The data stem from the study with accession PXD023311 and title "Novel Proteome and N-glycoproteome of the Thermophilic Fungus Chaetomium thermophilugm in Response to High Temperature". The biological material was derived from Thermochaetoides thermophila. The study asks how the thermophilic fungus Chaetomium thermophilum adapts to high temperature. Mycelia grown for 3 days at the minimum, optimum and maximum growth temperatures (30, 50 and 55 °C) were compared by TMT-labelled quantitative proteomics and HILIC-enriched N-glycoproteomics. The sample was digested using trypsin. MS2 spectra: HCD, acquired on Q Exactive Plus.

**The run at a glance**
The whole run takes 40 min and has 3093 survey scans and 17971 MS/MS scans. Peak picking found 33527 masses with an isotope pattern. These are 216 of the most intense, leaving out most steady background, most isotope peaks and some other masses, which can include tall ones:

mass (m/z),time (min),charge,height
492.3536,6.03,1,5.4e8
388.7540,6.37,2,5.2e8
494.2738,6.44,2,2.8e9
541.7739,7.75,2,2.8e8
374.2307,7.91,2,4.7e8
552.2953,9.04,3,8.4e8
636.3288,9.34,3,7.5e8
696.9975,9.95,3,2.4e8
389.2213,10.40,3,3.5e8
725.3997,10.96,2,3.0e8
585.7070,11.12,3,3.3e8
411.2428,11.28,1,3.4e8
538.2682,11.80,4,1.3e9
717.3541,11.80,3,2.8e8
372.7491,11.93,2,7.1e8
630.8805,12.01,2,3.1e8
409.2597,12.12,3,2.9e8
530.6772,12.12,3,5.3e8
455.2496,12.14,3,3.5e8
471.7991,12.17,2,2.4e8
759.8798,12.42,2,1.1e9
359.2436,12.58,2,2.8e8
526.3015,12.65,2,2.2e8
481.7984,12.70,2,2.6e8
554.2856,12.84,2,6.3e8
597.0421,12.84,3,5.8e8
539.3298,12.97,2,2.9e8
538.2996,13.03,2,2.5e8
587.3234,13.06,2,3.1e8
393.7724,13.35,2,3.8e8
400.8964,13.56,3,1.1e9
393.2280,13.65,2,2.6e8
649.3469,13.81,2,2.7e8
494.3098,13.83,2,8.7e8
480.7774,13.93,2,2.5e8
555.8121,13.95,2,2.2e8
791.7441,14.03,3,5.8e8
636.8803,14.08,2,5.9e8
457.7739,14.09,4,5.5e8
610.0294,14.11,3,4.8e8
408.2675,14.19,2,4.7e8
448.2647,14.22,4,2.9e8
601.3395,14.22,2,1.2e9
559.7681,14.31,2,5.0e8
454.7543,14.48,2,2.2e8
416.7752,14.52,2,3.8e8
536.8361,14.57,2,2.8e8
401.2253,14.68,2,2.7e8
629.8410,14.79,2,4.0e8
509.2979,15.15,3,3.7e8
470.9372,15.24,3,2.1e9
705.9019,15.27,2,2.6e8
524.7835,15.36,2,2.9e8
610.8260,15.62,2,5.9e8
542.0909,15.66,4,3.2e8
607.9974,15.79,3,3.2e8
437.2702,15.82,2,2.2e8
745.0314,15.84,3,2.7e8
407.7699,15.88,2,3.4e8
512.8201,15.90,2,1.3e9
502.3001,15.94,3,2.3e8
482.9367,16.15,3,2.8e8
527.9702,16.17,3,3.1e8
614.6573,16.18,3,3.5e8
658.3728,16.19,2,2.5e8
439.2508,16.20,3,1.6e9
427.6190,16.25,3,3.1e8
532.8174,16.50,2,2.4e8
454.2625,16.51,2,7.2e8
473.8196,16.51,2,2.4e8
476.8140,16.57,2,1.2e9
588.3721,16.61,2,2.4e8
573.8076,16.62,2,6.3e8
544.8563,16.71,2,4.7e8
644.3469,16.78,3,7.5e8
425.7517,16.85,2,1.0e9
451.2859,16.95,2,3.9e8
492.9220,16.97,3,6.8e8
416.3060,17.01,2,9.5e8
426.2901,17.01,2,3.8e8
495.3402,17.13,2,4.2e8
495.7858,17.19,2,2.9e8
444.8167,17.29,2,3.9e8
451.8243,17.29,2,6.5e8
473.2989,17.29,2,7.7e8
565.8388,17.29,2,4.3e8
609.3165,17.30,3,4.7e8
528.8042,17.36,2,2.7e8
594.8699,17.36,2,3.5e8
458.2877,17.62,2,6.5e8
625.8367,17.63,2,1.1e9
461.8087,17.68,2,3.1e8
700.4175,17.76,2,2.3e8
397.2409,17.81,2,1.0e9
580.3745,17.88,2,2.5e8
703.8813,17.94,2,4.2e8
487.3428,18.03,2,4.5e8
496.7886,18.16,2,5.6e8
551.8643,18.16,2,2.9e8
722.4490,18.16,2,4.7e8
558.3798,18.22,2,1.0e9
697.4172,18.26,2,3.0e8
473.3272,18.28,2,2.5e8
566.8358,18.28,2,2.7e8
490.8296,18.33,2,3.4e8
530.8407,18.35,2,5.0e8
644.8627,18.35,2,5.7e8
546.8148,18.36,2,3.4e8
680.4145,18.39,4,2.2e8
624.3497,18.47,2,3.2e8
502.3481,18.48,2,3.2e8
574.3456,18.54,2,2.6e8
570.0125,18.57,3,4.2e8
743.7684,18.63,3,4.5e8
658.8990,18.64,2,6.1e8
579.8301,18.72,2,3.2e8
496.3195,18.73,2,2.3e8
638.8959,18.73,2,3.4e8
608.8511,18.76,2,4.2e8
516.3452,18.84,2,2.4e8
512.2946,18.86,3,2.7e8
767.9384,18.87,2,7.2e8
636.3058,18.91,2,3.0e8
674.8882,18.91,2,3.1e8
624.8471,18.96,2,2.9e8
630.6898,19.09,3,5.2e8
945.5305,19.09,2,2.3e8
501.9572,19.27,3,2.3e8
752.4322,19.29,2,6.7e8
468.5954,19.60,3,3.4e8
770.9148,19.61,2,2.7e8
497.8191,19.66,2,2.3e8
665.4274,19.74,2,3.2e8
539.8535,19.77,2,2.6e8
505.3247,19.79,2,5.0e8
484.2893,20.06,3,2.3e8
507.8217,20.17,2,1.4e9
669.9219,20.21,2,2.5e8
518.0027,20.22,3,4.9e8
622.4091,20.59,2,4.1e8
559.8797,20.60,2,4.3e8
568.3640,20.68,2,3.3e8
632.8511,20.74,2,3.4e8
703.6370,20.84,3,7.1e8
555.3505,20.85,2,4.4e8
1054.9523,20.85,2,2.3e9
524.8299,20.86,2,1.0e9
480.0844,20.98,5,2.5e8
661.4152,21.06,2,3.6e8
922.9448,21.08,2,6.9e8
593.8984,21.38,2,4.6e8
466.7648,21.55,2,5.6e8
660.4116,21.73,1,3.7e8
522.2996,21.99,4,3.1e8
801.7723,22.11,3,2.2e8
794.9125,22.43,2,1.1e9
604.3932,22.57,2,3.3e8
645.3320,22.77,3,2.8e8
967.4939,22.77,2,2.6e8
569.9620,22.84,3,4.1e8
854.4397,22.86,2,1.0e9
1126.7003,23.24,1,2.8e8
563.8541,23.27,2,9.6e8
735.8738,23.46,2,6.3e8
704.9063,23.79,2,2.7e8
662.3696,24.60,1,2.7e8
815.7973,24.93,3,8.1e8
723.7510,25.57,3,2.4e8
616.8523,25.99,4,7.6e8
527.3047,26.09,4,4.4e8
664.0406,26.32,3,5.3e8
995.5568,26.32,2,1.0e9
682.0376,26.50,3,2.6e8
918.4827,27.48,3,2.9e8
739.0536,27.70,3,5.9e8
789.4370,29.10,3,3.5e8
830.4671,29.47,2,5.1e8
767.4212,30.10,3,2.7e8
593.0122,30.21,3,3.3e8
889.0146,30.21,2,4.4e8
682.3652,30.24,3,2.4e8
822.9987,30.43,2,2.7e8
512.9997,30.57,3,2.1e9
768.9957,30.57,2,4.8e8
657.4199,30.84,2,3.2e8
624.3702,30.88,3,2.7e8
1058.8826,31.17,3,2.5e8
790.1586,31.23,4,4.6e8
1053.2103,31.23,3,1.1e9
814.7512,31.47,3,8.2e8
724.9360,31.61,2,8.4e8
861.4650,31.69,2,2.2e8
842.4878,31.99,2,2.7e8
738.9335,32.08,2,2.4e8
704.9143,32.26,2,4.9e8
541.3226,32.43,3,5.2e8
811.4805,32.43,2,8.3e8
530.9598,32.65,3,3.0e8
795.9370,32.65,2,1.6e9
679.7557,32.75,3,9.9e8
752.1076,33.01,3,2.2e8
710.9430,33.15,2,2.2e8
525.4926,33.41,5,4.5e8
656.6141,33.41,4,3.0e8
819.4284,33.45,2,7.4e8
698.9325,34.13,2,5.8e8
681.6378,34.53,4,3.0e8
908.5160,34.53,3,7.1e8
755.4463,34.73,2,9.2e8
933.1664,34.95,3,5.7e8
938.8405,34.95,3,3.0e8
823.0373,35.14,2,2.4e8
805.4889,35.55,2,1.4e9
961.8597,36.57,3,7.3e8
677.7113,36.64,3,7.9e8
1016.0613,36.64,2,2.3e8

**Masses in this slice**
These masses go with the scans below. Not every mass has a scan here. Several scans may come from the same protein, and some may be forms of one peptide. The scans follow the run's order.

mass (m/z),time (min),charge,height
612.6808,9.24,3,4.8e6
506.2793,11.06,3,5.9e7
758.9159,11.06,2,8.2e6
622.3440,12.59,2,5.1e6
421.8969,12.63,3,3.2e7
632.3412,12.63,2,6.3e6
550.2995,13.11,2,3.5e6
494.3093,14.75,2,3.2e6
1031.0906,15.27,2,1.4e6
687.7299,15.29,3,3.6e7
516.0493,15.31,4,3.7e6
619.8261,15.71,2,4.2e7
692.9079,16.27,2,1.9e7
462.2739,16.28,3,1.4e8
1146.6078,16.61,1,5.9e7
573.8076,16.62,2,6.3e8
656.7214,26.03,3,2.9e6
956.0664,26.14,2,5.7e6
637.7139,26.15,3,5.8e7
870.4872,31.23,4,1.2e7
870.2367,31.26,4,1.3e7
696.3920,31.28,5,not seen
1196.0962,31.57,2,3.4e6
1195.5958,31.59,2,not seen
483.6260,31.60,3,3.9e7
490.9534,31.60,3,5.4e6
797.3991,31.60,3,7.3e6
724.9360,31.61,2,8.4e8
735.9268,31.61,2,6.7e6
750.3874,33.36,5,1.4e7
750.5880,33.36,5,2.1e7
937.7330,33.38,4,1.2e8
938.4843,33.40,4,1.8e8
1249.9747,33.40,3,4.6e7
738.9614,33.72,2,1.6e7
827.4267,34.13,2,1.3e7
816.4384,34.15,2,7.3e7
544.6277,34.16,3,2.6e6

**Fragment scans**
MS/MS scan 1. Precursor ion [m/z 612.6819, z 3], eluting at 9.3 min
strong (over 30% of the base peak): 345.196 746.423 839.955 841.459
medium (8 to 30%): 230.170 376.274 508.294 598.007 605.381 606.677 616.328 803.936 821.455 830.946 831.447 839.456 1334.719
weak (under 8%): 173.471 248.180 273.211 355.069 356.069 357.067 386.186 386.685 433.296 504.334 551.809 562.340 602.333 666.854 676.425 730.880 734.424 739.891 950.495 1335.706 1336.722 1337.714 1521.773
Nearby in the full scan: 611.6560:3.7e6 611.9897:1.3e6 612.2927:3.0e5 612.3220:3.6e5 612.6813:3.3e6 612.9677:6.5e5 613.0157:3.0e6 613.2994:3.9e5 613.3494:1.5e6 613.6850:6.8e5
Best hit: [+229.1629]-DPSK[+229.1629]ESETQK[+229.1629] (99%)
Labelled peaks: 230.170: intact tag, 345.196: b1, 376.274: y1, 504.334: y2, 508.294: b5^2, 551.809: b6^2, 605.381: y3, 606.677: parent-H2O^3, 616.328: b7^2, 666.854: b8^2, 730.880: b9^2, 734.424: y4, 746.423: y9^2, 821.455: y5, 950.495: y6

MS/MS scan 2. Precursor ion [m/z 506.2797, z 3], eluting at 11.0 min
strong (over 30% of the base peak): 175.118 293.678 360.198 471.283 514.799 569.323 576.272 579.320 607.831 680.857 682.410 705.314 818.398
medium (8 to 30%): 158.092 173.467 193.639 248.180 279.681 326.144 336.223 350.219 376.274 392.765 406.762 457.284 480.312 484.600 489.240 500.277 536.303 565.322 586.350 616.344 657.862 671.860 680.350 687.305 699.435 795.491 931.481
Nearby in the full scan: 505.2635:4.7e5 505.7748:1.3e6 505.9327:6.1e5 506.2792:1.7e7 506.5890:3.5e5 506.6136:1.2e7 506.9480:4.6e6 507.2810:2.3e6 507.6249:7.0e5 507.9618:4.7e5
Best hit: [+229.1629]-RAEILESEGQR (99%)
Labelled peaks: 158.092: y1-NH3, 175.118: y1, 193.639: b1^2, 293.678: b3^2, 350.219: b4^2, 360.198: y3, 406.762: b5^2, 471.283: b6^2, 489.240: y4, 500.277: parent-H2O^3, 514.799: b7^2, 569.323: b3-NH3, 576.272: y5, 579.320: b8^2, 586.350: b3, 607.831: b9^2, 671.860: b10^2, 682.410: b4-NH3, 687.305: y6-H2O, 699.435: b4, 705.314: y6, 795.491: b5-NH3, 818.398: y7, 931.481: y8

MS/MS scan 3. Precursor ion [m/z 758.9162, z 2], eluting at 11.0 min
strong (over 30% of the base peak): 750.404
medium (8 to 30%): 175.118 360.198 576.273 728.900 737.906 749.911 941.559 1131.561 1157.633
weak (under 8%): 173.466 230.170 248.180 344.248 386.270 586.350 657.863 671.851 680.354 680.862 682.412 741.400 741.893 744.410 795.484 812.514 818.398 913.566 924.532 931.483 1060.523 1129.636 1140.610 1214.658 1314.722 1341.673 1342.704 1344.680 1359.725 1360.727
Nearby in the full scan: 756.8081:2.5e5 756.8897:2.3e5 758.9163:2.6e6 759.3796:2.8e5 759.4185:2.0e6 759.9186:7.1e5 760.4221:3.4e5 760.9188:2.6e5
Same neutral mass as scan 2, at another charge and at about the same time. The peaks in common include scan 2's b3, y1, y3, y5, y7 and y8.
Best hit: [+229.1629]-RAEILESEGQR (99%)
Labelled peaks: 175.118: y1, 230.170: intact tag, 360.198: y3, 386.270: b1, 576.273: y5, 586.350: b3, 682.412: b4-NH3, 749.911: parent-H2O^2, 750.404: parent-NH3^2, 795.484: b5-NH3, 812.514: b5, 818.398: y7, 913.566: a6, 924.532: b6-NH3, 931.483: y8, 941.559: b6, 1060.523: y9, 1129.636: a8, 1131.561: y10, 1140.610: b8-NH3, 1157.633: b8, 1214.658: b9, 1314.722: a10, 1342.704: b10

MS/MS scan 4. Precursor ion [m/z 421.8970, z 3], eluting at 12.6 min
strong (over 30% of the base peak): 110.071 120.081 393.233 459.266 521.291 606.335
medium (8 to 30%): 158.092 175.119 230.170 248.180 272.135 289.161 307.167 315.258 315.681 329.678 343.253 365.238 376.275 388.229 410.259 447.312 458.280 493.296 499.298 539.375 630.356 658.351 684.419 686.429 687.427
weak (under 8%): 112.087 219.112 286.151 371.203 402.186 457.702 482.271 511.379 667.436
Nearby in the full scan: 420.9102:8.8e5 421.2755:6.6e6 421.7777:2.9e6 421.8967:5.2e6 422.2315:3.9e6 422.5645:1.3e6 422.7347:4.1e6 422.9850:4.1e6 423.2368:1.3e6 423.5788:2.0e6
Best hit: [+229.1629]-YQHFAVGGR (99%)
Labelled peaks: 110.071: imm. H, 112.087: imm. R-NH3, 120.081: imm. F, 158.092: y1-NH3, 175.119: y1, 219.112: internal-FA, 230.170: intact tag, 272.135: y3-NH3, 289.161: y3, 329.678: b3^2, 365.238: a1, 371.203: y4-NH3, 388.229: y4, 393.233: b1, 459.266: y5, 493.296: a2, 521.291: b2, 606.335: y6, 630.356: a3, 658.351: b3

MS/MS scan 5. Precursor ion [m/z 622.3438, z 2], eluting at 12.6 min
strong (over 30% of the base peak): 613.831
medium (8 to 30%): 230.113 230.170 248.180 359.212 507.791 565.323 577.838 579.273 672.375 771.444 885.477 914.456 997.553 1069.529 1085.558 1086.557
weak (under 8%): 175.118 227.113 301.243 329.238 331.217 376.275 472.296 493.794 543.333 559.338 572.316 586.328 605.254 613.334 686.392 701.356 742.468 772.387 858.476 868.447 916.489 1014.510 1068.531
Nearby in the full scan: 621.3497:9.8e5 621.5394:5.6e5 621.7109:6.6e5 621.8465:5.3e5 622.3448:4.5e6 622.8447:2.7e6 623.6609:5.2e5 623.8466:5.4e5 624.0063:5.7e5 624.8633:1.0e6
Best hit: [+229.1629]-EIAEVSRPN (99%)
Labelled peaks: 230.113: y2, 230.170: intact tag, 331.217: a1, 359.212: b1, 472.296: b2, 507.791: b7^2, 543.333: b3, 572.316: y5, 613.334: parent-H2O^2, 613.831: parent-NH3^2, 672.375: b4, 701.356: y6, 771.444: b5, 772.387: y7, 858.476: b6, 868.447: y8-NH3, 885.477: y8, 997.553: b7-NH3

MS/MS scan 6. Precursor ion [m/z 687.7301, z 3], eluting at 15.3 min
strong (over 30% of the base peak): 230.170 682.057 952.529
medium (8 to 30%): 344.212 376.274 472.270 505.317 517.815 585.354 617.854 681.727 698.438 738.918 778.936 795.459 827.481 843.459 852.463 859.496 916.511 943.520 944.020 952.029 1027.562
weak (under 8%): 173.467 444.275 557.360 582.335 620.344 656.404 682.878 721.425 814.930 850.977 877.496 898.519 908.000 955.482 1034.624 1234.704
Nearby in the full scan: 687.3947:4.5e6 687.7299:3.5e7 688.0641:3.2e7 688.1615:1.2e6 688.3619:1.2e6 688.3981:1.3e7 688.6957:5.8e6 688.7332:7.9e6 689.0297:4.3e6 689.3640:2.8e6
Best hit: [+229.1629]-NQIIEAEGK[+229.1629]DEK[+229.1629] (99%)
Labelled peaks: 230.170: intact tag, 344.212: b1, 376.274: y1, 444.275: a2, 472.270: b2, 505.317: y2, 517.815: y5^2, 557.360: a3, 582.335: y6^2, 585.354: b3, 617.854: y7^2, 620.344: y3, 681.727: parent-H2O^3, 682.057: parent-NH3^3, 698.438: b4, 721.425: b9^2, 738.918: y9^2, 778.936: b10^2, 795.459: y10^2, 827.481: b5, 843.459: b11^2, 850.977: y11-NH3^2, 859.496: y11^2, 898.519: b6, 1027.562: b7, 1034.624: y5, 1234.704: y7

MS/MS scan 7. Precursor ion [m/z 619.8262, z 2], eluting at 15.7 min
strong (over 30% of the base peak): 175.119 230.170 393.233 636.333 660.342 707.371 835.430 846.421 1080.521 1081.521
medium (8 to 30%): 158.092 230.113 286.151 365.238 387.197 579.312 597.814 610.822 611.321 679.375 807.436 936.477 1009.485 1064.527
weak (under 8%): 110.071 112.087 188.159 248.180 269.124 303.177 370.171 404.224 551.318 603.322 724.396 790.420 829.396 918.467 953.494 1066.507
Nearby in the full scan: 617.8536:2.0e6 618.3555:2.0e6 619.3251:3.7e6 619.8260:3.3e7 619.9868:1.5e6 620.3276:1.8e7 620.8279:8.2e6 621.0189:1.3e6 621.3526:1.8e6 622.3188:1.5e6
Best hit: [+229.1629]-YWGAQTQR (99%)
Labelled peaks: 112.087: imm. R-NH3, 158.092: y1-NH3, 175.119: y1, 230.113: internal-QT, 230.170: intact tag, 286.151: y2-NH3, 303.177: y2, 365.238: a1, 387.197: y3-NH3, 393.233: b1, 404.224: y3, 551.318: a2, 579.312: b2, 603.322: y5, 610.822: parent-H2O^2, 611.321: parent-H2O^2 13C, 636.333: b3, 660.342: y6, 679.375: a4, 707.371: b4, 807.436: a5, 829.396: y7-NH3, 835.430: b5, 846.421: y7, 918.467: b6-H2O, 936.477: b6, 1064.527: b7

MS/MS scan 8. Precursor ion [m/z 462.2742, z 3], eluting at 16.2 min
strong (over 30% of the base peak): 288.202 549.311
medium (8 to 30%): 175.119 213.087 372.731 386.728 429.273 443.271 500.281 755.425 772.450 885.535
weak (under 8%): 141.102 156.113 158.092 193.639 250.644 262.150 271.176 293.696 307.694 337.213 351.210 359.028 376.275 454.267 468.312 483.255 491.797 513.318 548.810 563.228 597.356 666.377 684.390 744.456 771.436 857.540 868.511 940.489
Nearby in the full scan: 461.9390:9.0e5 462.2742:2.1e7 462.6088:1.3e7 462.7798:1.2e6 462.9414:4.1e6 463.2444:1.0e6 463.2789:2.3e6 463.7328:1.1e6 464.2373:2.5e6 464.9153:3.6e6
Best hit: [+229.1629]-RVESALPDLR (99%)
Labelled peaks: 158.092: y1-NH3, 175.119: y1, 193.639: b1^2, 213.087: internal-PD, 250.644: y4^2, 271.176: y2-NH3, 288.202: y2, 307.694: b3^2, 351.210: b4^2, 386.728: b5^2, 443.271: b6^2, 468.312: b2-NH3, 483.255: y4-NH3, 491.797: b7^2, 500.281: y4, 549.311: b8^2, 597.356: b3-NH3, 684.390: b4-NH3, 744.456: a5, 755.425: b5-NH3, 771.436: y7, 772.450: b5, 857.540: a6, 868.511: b6-NH3, 885.535: b6

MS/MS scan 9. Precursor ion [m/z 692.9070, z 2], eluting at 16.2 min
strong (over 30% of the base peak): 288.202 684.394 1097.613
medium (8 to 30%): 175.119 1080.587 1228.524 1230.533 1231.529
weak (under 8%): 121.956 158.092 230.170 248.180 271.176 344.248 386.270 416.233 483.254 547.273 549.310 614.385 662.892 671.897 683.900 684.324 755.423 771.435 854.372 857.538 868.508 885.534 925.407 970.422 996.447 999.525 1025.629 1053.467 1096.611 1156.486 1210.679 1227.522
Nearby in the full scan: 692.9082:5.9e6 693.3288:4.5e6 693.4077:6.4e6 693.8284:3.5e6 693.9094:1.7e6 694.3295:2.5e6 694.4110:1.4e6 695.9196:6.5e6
Same neutral mass as scan 8, in a different charge state and at about the same time. Shared peaks include scan 8's b6, b8^2, y1, y2 and y7.
Best hit: [+229.1629]-RVESALPDLR (99%)
Labelled peaks: 158.092: y1-NH3, 175.119: y1, 230.170: intact tag, 271.176: y2-NH3, 288.202: y2, 386.270: b1, 483.254: y4-NH3, 549.310: b8^2, 614.385: b3, 683.900: parent-H2O^2, 755.423: b5-NH3, 771.435: y7, 857.538: a6, 868.508: b6-NH3, 885.534: b6, 1080.587: b8-NH3, 1097.613: b8
Likely co-fragmented peptide: [+229.1629]-GEMFC[+57.0215]AAGASR (2+), giving 416.233: b2, 547.273: b3, 854.372: b5, 925.407: b6, 970.422: y9, 996.447: b7, 1053.467: b8

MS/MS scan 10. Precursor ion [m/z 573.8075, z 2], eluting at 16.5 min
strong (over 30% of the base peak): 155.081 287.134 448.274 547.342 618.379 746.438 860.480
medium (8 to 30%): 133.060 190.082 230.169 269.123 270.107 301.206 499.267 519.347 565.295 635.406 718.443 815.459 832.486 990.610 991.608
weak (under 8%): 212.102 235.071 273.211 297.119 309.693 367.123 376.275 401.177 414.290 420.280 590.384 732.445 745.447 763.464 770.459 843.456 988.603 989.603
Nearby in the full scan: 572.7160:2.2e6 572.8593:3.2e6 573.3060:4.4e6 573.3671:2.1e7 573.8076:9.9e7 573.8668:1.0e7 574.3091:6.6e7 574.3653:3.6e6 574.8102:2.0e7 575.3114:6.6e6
Best hit: [+229.1629]-AFVAQNPGN (99%)
Labelled peaks: 133.060: y1, 155.081: internal-PG, 190.082: y2, 212.102: internal-NP, 230.169: intact tag, 269.123: y3-H2O, 270.107: y3-NH3, 273.211: a1, 287.134: y3, 301.206: b1, 401.177: y4, 420.280: a2, 448.274: b2, 519.347: a3, 547.342: b3, 565.295: parent-NH3^2, 590.384: a4, 618.379: b4, 718.443: a5, 746.438: b5, 832.486: a6, 843.456: b6-NH3, 860.480: b6

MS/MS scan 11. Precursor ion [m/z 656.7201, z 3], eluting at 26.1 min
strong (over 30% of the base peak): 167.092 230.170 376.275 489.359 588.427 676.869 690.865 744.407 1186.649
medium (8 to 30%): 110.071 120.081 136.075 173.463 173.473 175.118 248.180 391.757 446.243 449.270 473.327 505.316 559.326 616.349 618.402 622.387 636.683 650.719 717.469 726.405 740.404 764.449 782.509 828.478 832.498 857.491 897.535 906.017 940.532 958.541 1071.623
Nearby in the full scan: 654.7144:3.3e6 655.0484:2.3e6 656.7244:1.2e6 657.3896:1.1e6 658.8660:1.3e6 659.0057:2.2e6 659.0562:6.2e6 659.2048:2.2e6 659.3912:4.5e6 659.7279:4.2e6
Best hit: [+229.1629]-SEIGQLTLDH[+57.0215]VLK[+229.1629] (90%)
Labelled peaks: 110.071: imm. H, 230.170: intact tag, 376.275: y1, 391.757: y4^2, 446.243: b2, 449.270: y5^2, 489.359: y2, 559.326: b3, 588.427: y3, 616.349: b4, 650.719: parent-H2O^3, 690.865: b10^2, 740.404: b11^2, 744.407: b5, 782.509: y4, 857.491: b6, 897.535: y5, 940.532: b7-H2O, 958.541: b7, 1071.623: b8, 1186.649: b9

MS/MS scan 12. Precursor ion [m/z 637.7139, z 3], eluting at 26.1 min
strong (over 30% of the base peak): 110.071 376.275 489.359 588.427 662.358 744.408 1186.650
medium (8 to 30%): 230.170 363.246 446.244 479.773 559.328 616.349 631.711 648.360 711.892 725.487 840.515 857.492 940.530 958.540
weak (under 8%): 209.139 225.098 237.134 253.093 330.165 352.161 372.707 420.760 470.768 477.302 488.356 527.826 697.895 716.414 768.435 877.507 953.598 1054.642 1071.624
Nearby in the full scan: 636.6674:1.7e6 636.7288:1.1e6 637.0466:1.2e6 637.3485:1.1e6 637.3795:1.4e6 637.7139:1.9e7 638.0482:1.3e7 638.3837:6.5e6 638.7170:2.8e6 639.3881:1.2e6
Against scan 11, the neutral mass is about 57.02 Da lighter. The peaks in common include that scan's b5, b6, b7, b8, b9, y1, y2 and y3. Shifted by that mass, divided by the ion's charge: scan 11's b10^2 to 662.358, b11^2 to 711.892, y4 to 725.487, y4^2 to 363.246, y5 to 840.515.
Best hit: [+229.1629]-SEIGQLTLDHVLK[+229.1629] (99%)
Labelled peaks: 110.071: imm. H, 209.139: internal-HV-CO, 225.098: internal-DH-CO, 230.170: intact tag, 237.134: internal-HV, 253.093: internal-DH, 330.165: internal-TLD, 352.161: internal-DHV, 363.246: y4^2, 376.275: y1, 420.760: y5^2, 446.244: b2, 477.302: y6^2, 489.359: y2, 527.826: y7^2, 559.328: b3, 588.427: y3, 616.349: b4, 631.711: parent-H2O^3, 662.358: b10^2, 711.892: b11^2, 716.414: a5, 725.487: y4, 744.408: b5, 768.435: b12^2, 840.515: y5, 857.492: b6, 940.530: b7-H2O, 953.598: y6, 958.540: b7, 1054.642: y7, 1071.624: b8, 1186.650: b9

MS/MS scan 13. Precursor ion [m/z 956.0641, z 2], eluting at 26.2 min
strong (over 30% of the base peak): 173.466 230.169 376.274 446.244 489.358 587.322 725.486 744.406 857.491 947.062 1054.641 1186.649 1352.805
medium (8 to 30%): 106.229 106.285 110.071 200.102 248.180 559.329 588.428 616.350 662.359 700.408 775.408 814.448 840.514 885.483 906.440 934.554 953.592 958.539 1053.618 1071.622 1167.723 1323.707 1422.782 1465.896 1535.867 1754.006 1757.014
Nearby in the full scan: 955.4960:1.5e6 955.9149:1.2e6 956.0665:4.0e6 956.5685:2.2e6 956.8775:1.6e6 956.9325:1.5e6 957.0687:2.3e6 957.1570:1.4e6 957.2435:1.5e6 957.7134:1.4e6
The same neutral mass as scan 12, at another charge and at about the same time. The peaks in common include scan 12's b10^2, y1, y2, y3, y4, y5, y6 and y7.
Best hit: [+229.1629]-SEIGQLTLDHVLK[+229.1629] (99%)
Labelled peaks: 110.071: imm. H, 230.169: intact tag, 376.274: y1, 446.244: b2, 489.358: y2, 559.329: b3, 588.428: y3, 616.350: b4, 662.359: b10^2, 725.486: y4, 744.406: b5, 840.514: y5, 857.491: b6, 947.062: parent-H2O^2, 953.592: y6, 958.539: b7, 1053.618: b8-H2O, 1054.641: y7, 1071.622: b8, 1167.723: y8, 1186.649: b9, 1323.707: b10, 1352.805: y10, 1422.782: b11, 1465.896: y11, 1535.867: b12

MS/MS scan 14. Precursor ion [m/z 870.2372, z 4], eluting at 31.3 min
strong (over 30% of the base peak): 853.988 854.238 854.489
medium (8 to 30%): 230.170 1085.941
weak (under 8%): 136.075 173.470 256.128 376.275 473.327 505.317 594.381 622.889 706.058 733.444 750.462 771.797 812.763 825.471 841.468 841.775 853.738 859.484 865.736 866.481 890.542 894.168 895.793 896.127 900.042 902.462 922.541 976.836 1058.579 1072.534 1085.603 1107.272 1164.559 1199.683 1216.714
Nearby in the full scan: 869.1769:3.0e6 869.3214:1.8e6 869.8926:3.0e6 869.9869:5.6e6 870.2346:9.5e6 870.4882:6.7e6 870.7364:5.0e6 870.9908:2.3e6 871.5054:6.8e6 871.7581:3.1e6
Best hit: [+229.1629]-ALTEEEFDTLVRPELM[+15.9949]IGPK[+229.1629]PYK[+229.1629]P at M+1 (90%)
Labelled peaks: 136.075: imm. Y, 230.170: intact tag, 473.327: y2, 594.381: y6^2, 622.889: y7^2, 733.444: y4, 771.797: y16^3, 853.988: parent-CH4SO^4, 854.238: parent-CH4SO^4 13C, 854.489: parent-CH4SO^4 13C2, 865.736: parent-NH3^4, 890.542: y12-CH4SO^2, 902.462: b6, 922.541: y12^2, 1164.559: b8

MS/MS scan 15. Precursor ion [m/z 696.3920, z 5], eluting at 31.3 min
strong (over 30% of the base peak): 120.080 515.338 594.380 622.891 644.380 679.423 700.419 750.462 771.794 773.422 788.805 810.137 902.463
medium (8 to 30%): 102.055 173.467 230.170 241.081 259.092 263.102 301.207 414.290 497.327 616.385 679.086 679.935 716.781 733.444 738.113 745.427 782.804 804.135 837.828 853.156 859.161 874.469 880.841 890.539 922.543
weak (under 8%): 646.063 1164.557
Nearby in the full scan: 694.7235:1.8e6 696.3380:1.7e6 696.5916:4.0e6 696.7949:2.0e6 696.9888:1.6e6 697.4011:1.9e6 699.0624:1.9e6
Best hit: [+229.1629]-ALTEEEFDTLVRPELM[+15.9949]IGPK[+229.1629]PYK[+229.1629]P at M+1 (99%)
Labelled peaks: 102.055: imm. E, 120.080: imm. F, 230.170: intact tag, 241.081: internal-EE-H2O, 259.092: internal-EE, 263.102: internal-FD, 301.207: b1, 414.290: b2, 497.327: b3-H2O, 515.338: b3, 594.380: y6^2, 616.385: a4, 622.891: y7^2, 644.380: b4, 700.419: y14^3, 733.444: y4, 738.113: y15^3, 745.427: a5, 771.794: y16^3, 773.422: b5, 810.137: y17^3, 859.161: y18^3, 874.469: a6, 890.539: y12-CH4SO^2, 902.463: b6, 922.543: y12^2, 1164.557: b8

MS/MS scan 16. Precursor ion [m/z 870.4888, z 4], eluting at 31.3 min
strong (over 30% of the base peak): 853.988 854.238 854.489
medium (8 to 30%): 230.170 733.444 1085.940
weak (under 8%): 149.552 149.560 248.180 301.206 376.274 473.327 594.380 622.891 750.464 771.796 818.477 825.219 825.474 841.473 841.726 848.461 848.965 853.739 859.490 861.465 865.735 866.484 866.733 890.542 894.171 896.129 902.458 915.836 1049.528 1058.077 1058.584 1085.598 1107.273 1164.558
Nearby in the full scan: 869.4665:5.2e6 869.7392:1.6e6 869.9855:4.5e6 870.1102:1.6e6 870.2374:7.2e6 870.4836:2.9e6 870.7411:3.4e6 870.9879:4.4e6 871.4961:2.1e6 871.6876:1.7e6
Best hit: [+229.1629]-ALTEEEFDTLVRPELM[+15.9949]IGPK[+229.1629]PYK[+229.1629]P at M+2 (90%)
Labelled peaks: 230.170: intact tag, 301.206: b1, 473.327: y2, 594.380: y6^2, 622.891: y7^2, 733.444: y4, 771.796: y16^3, 853.988: parent-CH4SO^4, 854.238: parent-CH4SO^4 13C, 854.489: parent-CH4SO^4 13C2, 865.735: parent-NH3^4, 902.458: b6, 1049.528: b7, 1164.558: b8

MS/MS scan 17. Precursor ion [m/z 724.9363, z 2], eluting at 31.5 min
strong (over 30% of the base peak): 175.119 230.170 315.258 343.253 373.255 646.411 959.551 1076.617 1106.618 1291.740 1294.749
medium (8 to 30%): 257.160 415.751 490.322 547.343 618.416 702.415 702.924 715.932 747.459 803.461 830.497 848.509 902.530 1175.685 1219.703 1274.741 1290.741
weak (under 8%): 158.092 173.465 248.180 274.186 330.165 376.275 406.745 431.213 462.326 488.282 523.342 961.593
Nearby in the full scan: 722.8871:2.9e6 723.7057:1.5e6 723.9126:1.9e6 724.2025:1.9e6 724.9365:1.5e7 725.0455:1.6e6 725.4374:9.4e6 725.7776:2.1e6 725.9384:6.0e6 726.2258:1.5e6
Best hit: [+229.1629]-LFGVTTLDVVR (99%)
Labelled peaks: 158.092: y1-NH3, 175.119: y1, 230.170: intact tag, 257.160: y2-NH3, 274.186: y2, 315.258: a1, 330.165: internal-TLD, 343.253: b1, 373.255: y3, 431.213: internal-TTLD, 462.326: a2, 488.282: y4, 490.322: b2, 547.343: b3, 618.416: a4, 646.411: b4, 702.415: y6, 715.932: parent-H2O^2, 747.459: b5, 803.461: y7, 830.497: b6-H2O, 848.509: b6, 902.530: y8, 959.551: y9, 961.593: b7, 1076.617: b8, 1106.618: y10, 1175.685: b9

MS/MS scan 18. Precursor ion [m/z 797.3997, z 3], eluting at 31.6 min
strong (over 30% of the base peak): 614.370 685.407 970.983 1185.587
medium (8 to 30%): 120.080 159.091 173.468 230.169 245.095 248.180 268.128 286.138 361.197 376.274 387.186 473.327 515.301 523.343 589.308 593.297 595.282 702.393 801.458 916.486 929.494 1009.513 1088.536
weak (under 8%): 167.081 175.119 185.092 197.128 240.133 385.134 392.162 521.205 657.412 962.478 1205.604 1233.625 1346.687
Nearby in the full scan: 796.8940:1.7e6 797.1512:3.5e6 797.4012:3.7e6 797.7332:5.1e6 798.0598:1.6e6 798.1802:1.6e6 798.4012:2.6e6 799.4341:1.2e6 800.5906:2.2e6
Best hit: [+229.1629]-GVEVAPM[+15.9949]FEPGDDVIVEWR (99%)
Labelled peaks: 120.080: imm. F, 159.091: imm. W, 175.119: y1, 230.169: intact tag, 245.095: internal-PM[+15.9949], 361.197: y2, 385.134: internal-PGDD, 392.162: internal-PM[+15.9949]F, 515.301: b3, 521.205: internal-PM[+15.9949]FE, 589.308: y4, 593.297: y10^2, 614.370: b4, 657.412: a5, 685.407: b5, 702.393: y5, 801.458: y6, 916.486: y7, 929.494: b7, 1088.536: y9, 1185.587: y10, 1205.604: b9

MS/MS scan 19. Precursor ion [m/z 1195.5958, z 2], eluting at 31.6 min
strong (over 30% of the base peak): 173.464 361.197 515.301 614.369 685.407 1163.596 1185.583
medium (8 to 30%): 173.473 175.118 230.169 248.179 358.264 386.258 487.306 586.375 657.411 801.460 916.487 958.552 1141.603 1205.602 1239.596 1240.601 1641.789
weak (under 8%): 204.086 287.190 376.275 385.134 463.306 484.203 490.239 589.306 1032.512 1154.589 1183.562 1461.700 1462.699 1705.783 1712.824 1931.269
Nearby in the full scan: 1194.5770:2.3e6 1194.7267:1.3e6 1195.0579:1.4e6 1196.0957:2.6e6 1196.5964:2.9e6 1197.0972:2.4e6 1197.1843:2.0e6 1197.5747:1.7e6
The same neutral mass as scan 18, at another charge and at about the same time. Recurring here: scan 18's b5, b9, y1, y2, y4, y6, y7 and y10.
Best hit: [+229.1629]-GVEVAPM[+15.9949]FEPGDDVIVEWR (99%)
Labelled peaks: 175.118: y1, 230.169: intact tag, 287.190: b1, 358.264: a2, 361.197: y2, 385.134: internal-PGDD, 386.258: b2, 484.203: internal-PGDDV, 487.306: a3, 490.239: y3, 515.301: b3, 586.375: a4, 589.306: y4, 614.369: b4, 657.411: a5, 685.407: b5, 801.460: y6, 916.487: y7, 1141.603: b9-CH4SO, 1163.596: parent-CH4SO^2, 1185.583: y10, 1205.602: b9, 1461.700: y12, 1462.699: y12 13C, 1641.789: y14-CH4SO, 1705.783: y14, 1712.824: y15-CH4SO

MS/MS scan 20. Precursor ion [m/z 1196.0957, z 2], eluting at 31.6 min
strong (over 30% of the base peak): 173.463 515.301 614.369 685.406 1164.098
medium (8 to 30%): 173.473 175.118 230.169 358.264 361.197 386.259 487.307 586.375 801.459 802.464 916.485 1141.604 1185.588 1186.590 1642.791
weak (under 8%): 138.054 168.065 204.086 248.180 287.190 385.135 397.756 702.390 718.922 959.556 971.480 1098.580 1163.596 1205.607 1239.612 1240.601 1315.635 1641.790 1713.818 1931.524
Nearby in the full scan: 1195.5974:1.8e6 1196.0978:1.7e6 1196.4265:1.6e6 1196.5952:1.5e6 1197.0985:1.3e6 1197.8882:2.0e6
Best hit: [+229.1629]-GVEVAPM[+15.9949]FEPGDDVIVEWR at M+1 (99%)
Labelled peaks: 175.118: y1, 230.169: intact tag, 287.190: b1, 358.264: a2, 361.197: y2, 385.135: internal-PGDD, 386.259: b2, 487.307: a3, 515.301: b3, 586.375: a4, 614.369: b4, 685.406: b5, 702.390: y5, 801.459: y6, 802.464: y6 13C, 916.485: y7, 1141.604: b9-CH4SO, 1163.596: parent-CH4SO^2, 1164.098: parent-CH4SO^2 13C, 1185.588: y10, 1186.590: parent-H2O^2, 1205.607: b9, 1641.790: y14-CH4SO, 1642.791: y14-CH4SO 13C

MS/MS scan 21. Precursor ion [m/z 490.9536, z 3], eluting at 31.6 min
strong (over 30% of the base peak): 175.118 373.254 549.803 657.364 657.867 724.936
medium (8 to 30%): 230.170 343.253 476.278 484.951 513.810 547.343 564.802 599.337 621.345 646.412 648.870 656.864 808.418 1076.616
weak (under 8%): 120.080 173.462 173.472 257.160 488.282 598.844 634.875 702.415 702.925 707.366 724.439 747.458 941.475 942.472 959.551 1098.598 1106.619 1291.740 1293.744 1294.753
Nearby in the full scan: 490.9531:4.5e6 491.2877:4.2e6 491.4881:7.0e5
Relative to scan 17, this peptide measures about 21.98 Da heavier. Recurring here: scan 17's b1, b3, b4, b5, y1 and y3. Shifted by that mass: scan 17's b8 to 1098.598.
Best hit: [+229.1629]-LFGVTTLDVVR and a sodium ion in place of a proton (+21.982 Da), position not fixed by the fragments (90%)
Labelled peaks: 120.080: imm. F, 175.118: y1, 230.170: intact tag, 257.160: y2-NH3, 343.253: b1, 373.254: y3, 484.951: parent-H2O^3, 547.343: b3, 564.802: y10^2, 646.412: b4, 707.366: y6-NH3, 747.458: b5, 808.418: y7-NH3, 1098.598: b8

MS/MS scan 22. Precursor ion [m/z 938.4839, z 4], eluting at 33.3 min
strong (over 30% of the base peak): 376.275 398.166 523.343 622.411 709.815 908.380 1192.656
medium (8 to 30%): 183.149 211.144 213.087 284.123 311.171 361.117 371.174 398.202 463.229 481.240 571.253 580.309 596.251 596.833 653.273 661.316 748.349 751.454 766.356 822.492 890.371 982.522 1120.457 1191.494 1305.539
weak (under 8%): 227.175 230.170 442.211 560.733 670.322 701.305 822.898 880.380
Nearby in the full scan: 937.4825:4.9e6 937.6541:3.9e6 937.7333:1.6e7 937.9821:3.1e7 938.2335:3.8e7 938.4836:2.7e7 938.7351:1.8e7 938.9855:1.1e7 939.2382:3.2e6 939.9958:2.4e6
Best hit: [+229.1629]-AC[+57.0215]AESC[+57.0215]PDANILIISNPVNSTVPIC[+57.0215]AEVFK[+229.1629] at M+3 (80%)
Labelled peaks: 183.149: internal-PI-CO, 211.144: internal-PI, 213.087: internal-PD, 227.175: internal-IL, 230.170: intact tag, 284.123: internal-PDA, 311.171: internal-NPV, 361.117: internal-C[+57.0215]AE, 371.174: internal-PIC[+57.0215], 376.275: y1, 398.166: internal-PDAN, 398.202: internal-SNPV, 442.211: internal-PIC[+57.0215]A, 523.343: y2, 571.253: internal-PIC[+57.0215]AE, 596.833: y8^2, 622.411: y3, 661.316: b4, 670.322: internal-PIC[+57.0215]AEV, 748.349: b5, 751.454: y4, 822.492: y5, 880.380: a6, 890.371: b6-H2O, 908.380: b6, 982.522: y6, 1120.457: b8, 1191.494: b9, 1192.656: y8, 1305.539: b10

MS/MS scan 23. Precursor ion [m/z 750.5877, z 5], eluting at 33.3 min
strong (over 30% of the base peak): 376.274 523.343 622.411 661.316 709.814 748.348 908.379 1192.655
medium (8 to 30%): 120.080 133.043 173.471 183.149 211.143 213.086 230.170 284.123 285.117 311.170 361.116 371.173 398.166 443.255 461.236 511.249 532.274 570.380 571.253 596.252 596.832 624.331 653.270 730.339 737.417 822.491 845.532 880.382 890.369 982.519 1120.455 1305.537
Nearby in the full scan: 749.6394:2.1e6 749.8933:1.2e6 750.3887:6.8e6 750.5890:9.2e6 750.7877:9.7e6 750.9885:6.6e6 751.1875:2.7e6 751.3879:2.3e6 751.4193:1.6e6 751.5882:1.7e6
Best hit: [+229.1629]-AC[+57.0215]AESC[+57.0215]PDANILIISNPVNSTVPIC[+57.0215]AEVFK[+229.1629] at M+1 (85%)
Labelled peaks: 120.080: imm. F, 133.043: imm. C(cam), 183.149: internal-PI-CO, 211.143: internal-PI, 213.086: internal-PD, 230.170: intact tag, 284.123: internal-PDA, 311.170: internal-NPV, 361.116: internal-C[+57.0215]AE, 371.173: internal-PIC[+57.0215], 376.274: y1, 398.166: internal-PDAN, 461.236: b2, 511.249: internal-PDANI, 523.343: y2, 532.274: b3, 571.253: internal-PIC[+57.0215]AE, 596.832: y8^2, 622.411: y3, 624.331: internal-PDANIL, 661.316: b4, 730.339: b5-H2O, 748.348: b5, 822.491: y5, 880.382: a6, 890.369: b6-H2O, 908.379: b6, 982.519: y6, 1120.455: b8, 1192.655: y8, 1305.537: b10

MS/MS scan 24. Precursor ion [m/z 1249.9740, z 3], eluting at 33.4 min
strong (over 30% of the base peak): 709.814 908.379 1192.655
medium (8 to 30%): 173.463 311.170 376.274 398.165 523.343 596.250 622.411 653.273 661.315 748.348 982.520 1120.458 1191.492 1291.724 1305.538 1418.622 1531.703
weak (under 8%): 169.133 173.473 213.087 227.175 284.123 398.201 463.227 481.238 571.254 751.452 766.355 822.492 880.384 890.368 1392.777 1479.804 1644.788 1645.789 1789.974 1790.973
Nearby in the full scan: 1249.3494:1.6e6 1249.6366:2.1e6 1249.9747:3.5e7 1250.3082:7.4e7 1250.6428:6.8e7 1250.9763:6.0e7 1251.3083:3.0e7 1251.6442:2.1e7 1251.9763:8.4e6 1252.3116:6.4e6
Best hit: [+229.1629]-AC[+57.0215]AESC[+57.0215]PDANILIISNPVNSTVPIC[+57.0215]AEVFK[+229.1629] (99%)
Labelled peaks: 213.087: internal-PD, 227.175: internal-IL, 284.123: internal-PDA, 311.170: internal-NPV, 376.274: y1, 398.165: internal-PDAN, 398.201: internal-SNPV, 523.343: y2, 571.254: internal-PIC[+57.0215]AE, 622.411: y3, 661.315: b4, 748.348: b5, 751.452: y4, 822.492: y5, 880.384: a6, 890.368: b6-H2O, 908.379: b6, 982.520: y6, 1120.458: b8, 1191.492: b9, 1192.655: y8, 1291.724: y9, 1305.538: b10, 1392.777: y10, 1418.622: b11, 1479.804: y11, 1531.703: b12, 1644.788: b13, 1645.789: b13 13C, 1789.974: y14, 1790.973: y14 13C

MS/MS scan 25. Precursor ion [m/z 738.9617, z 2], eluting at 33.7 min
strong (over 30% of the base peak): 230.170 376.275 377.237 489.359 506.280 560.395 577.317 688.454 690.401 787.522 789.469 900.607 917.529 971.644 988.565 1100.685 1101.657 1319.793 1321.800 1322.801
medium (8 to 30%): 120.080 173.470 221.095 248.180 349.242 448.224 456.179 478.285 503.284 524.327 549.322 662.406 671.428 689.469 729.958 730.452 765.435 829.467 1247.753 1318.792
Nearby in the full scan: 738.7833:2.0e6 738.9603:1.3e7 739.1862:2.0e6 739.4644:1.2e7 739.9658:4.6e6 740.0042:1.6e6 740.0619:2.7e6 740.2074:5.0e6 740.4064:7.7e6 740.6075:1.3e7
Best hit: [+229.1629]-FEALVQALK[+229.1629] (99%)
Labelled peaks: 120.080: imm. F, 230.170: intact tag, 349.242: a1, 376.275: y1, 377.237: b1, 478.285: a2, 489.359: y2, 506.280: b2, 549.322: a3, 560.395: y3, 577.317: b3, 662.406: a4, 671.428: y4-NH3, 688.454: y4, 690.401: b4, 729.958: parent-H2O^2, 730.452: parent-NH3^2, 787.522: y5, 789.469: b5, 900.607: y6, 917.529: b6, 971.644: y7, 988.565: b7, 1100.685: y8, 1101.657: b8

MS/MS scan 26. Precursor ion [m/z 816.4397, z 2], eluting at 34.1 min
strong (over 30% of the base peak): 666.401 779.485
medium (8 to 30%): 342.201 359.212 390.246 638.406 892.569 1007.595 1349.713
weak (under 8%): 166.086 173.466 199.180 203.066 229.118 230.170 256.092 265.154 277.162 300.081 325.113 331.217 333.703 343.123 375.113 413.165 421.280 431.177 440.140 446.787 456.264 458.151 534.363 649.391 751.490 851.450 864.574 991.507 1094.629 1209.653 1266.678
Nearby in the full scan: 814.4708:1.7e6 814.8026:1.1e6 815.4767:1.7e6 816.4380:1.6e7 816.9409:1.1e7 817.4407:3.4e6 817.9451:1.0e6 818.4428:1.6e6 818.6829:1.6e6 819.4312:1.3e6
Best hit: [+229.1629]-EPPILIDSDGTVF (99%)
Labelled peaks: 166.086: y1, 203.066: internal-DS, 229.118: internal-ID, 230.170: intact tag, 265.154: y2, 331.217: a1, 342.201: internal-LID, 359.212: b1, 375.113: internal-DSDG, 421.280: internal-PPIL, 431.177: internal-IDSD, 456.264: b2, 534.363: internal-PPILI, 638.406: a4, 649.391: internal-PPILID, 666.401: b4, 751.490: a5, 779.485: b5, 864.574: a6, 892.569: b6, 1007.595: b7, 1094.629: b8, 1209.653: b9, 1266.678: b10, 1349.713: b11-H2O

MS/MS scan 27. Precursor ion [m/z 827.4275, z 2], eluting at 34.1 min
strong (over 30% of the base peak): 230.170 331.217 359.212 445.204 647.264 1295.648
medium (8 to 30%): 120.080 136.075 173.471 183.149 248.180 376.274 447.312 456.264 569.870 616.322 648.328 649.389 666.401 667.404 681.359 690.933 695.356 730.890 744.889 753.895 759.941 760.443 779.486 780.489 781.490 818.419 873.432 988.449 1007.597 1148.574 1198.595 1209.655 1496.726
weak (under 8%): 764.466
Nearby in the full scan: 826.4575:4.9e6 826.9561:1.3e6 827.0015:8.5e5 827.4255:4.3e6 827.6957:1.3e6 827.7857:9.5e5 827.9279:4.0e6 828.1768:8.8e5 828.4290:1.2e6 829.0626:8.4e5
Best hit: unidentified

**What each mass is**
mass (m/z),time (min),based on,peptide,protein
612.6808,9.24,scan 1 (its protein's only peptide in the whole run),[+229.1629]-DPSK[+229.1629]ESETQK[+229.1629],Squalene synthase (G0SAU6) (rests on one peptide)
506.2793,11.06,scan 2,[+229.1629]-RAEILESEGQR,Prohibitin-like protein (G0SAB8)
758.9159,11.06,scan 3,[+229.1629]-RAEILESEGQR,Prohibitin-like protein (G0SAB8)
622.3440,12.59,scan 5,[+229.1629]-EIAEVSRPN,Uracil catabolism protein (G0S764)
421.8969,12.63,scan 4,[+229.1629]-YQHFAVGGR,Uracil catabolism protein (G0S764)
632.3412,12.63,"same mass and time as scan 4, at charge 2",[+229.1629]-YQHFAVGGR,Uracil catabolism protein (G0S764)
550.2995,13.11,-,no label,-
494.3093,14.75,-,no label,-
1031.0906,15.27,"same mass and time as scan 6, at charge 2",[+229.1629]-NQIIEAEGK[+229.1629]DEK[+229.1629],Prohibitin-like protein (G0SAB8)
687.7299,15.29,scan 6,[+229.1629]-NQIIEAEGK[+229.1629]DEK[+229.1629],Prohibitin-like protein (G0SAB8)
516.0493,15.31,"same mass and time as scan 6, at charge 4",[+229.1629]-NQIIEAEGK[+229.1629]DEK[+229.1629],Prohibitin-like protein (G0SAB8)
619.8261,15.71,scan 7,[+229.1629]-YWGAQTQR,fumarate hydratase (G0S168)
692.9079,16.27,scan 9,[+229.1629]-RVESALPDLR,fumarate hydratase (G0S168)
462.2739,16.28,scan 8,[+229.1629]-RVESALPDLR,fumarate hydratase (G0S168)
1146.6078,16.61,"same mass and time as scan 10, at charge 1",[+229.1629]-AFVAQNPGN,Malate dehydrogenase (G0S4Z3)
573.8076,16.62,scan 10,[+229.1629]-AFVAQNPGN,Malate dehydrogenase (G0S4Z3)
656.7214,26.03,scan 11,[+229.1629]-SEIGQLTLDH[+57.0215]VLK[+229.1629],Prohibitin-like protein (G0SAB8)
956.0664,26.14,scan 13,[+229.1629]-SEIGQLTLDHVLK[+229.1629],Prohibitin-like protein (G0SAB8)
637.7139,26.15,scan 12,[+229.1629]-SEIGQLTLDHVLK[+229.1629],Prohibitin-like protein (G0SAB8)
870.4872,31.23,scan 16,[+229.1629]-ALTEEEFDTLVRPELM[+15.9949]IGPK[+229.1629]PYK[+229.1629]P at M+2,fumarate hydratase (G0S168)
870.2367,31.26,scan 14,[+229.1629]-ALTEEEFDTLVRPELM[+15.9949]IGPK[+229.1629]PYK[+229.1629]P at M+1,fumarate hydratase (G0S168)
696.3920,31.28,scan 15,[+229.1629]-ALTEEEFDTLVRPELM[+15.9949]IGPK[+229.1629]PYK[+229.1629]P at M+1,fumarate hydratase (G0S168)
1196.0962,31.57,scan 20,[+229.1629]-GVEVAPM[+15.9949]FEPGDDVIVEWR at M+1,Uracil catabolism protein (G0S764)
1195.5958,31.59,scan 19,[+229.1629]-GVEVAPM[+15.9949]FEPGDDVIVEWR,Uracil catabolism protein (G0S764)
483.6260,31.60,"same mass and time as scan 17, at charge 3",[+229.1629]-LFGVTTLDVVR,Malate dehydrogenase (G0S4Z3)
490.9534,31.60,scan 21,[+229.1629]-LFGVTTLDVVR with a sodium ion in place of a proton (+21.982 Da) (unlocalised),Malate dehydrogenase (G0S4Z3)
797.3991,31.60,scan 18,[+229.1629]-GVEVAPM[+15.9949]FEPGDDVIVEWR,Uracil catabolism protein (G0S764)
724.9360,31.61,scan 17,[+229.1629]-LFGVTTLDVVR,Malate dehydrogenase (G0S4Z3)
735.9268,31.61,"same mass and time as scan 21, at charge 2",[+229.1629]-LFGVTTLDVVR with a sodium ion in place of a proton (+21.982 Da); the site is not settled,Malate dehydrogenase (G0S4Z3)
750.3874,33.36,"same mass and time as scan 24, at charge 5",[+229.1629]-AC[+57.0215]AESC[+57.0215]PDANILIISNPVNSTVPIC[+57.0215]AEVFK[+229.1629],Malate dehydrogenase (G0S4Z3)
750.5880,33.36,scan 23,[+229.1629]-AC[+57.0215]AESC[+57.0215]PDANILIISNPVNSTVPIC[+57.0215]AEVFK[+229.1629] at M+1,Malate dehydrogenase (G0S4Z3)
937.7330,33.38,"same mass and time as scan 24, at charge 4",[+229.1629]-AC[+57.0215]AESC[+57.0215]PDANILIISNPVNSTVPIC[+57.0215]AEVFK[+229.1629],Malate dehydrogenase (G0S4Z3)
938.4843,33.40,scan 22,[+229.1629]-AC[+57.0215]AESC[+57.0215]PDANILIISNPVNSTVPIC[+57.0215]AEVFK[+229.1629] at M+3 (uncertain),"Malate dehydrogenase (G0S4Z3), if the peptide is right"
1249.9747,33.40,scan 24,[+229.1629]-AC[+57.0215]AESC[+57.0215]PDANILIISNPVNSTVPIC[+57.0215]AEVFK[+229.1629],Malate dehydrogenase (G0S4Z3)
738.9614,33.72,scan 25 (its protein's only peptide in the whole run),[+229.1629]-FEALVQALK[+229.1629],Chloride channel protein (G0S6F2) (rests on one peptide)
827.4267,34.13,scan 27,no label,-
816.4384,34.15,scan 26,[+229.1629]-EPPILIDSDGTVF,Uracil catabolism protein (G0S764)
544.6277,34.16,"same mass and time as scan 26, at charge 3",[+229.1629]-EPPILIDSDGTVF,Uracil catabolism protein (G0S764)

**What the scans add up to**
- Scans 2, 3, 6, 11, 12 and 13: 3 peptides of Prohibitin-like protein (CTHT_0041710, G0SAB8, Chaetomium thermophilum). These scans cover residues 188-200, 253-263 and 389-400 of its 421 residues.
- Scans 4, 5, 18, 19, 20 and 26: 4 peptides of Uracil catabolism protein (CTHT_0027580, G0S764, Chaetomium thermophilum). These scans cover residues 153-161, 463-481, 524-532 and 535-547 of its 547 residues.
- Scans 7, 8, 9, 14, 15 and 16: 3 peptides of fumarate hydratase (CTHT_0012530, G0S168, Chaetomium thermophilum). These scans cover residues 95-102, 291-300 and 521-544 of its 544 residues.
- Scans 10, 17, 21, 23 and 24: 3 peptides of Malate dehydrogenase (CTHT_0032190, G0S4Z3, Chaetomium thermophilum). These scans cover residues 123-152, 162-172 and 328-336 of its 336 residues. Scan 22 may belong here too.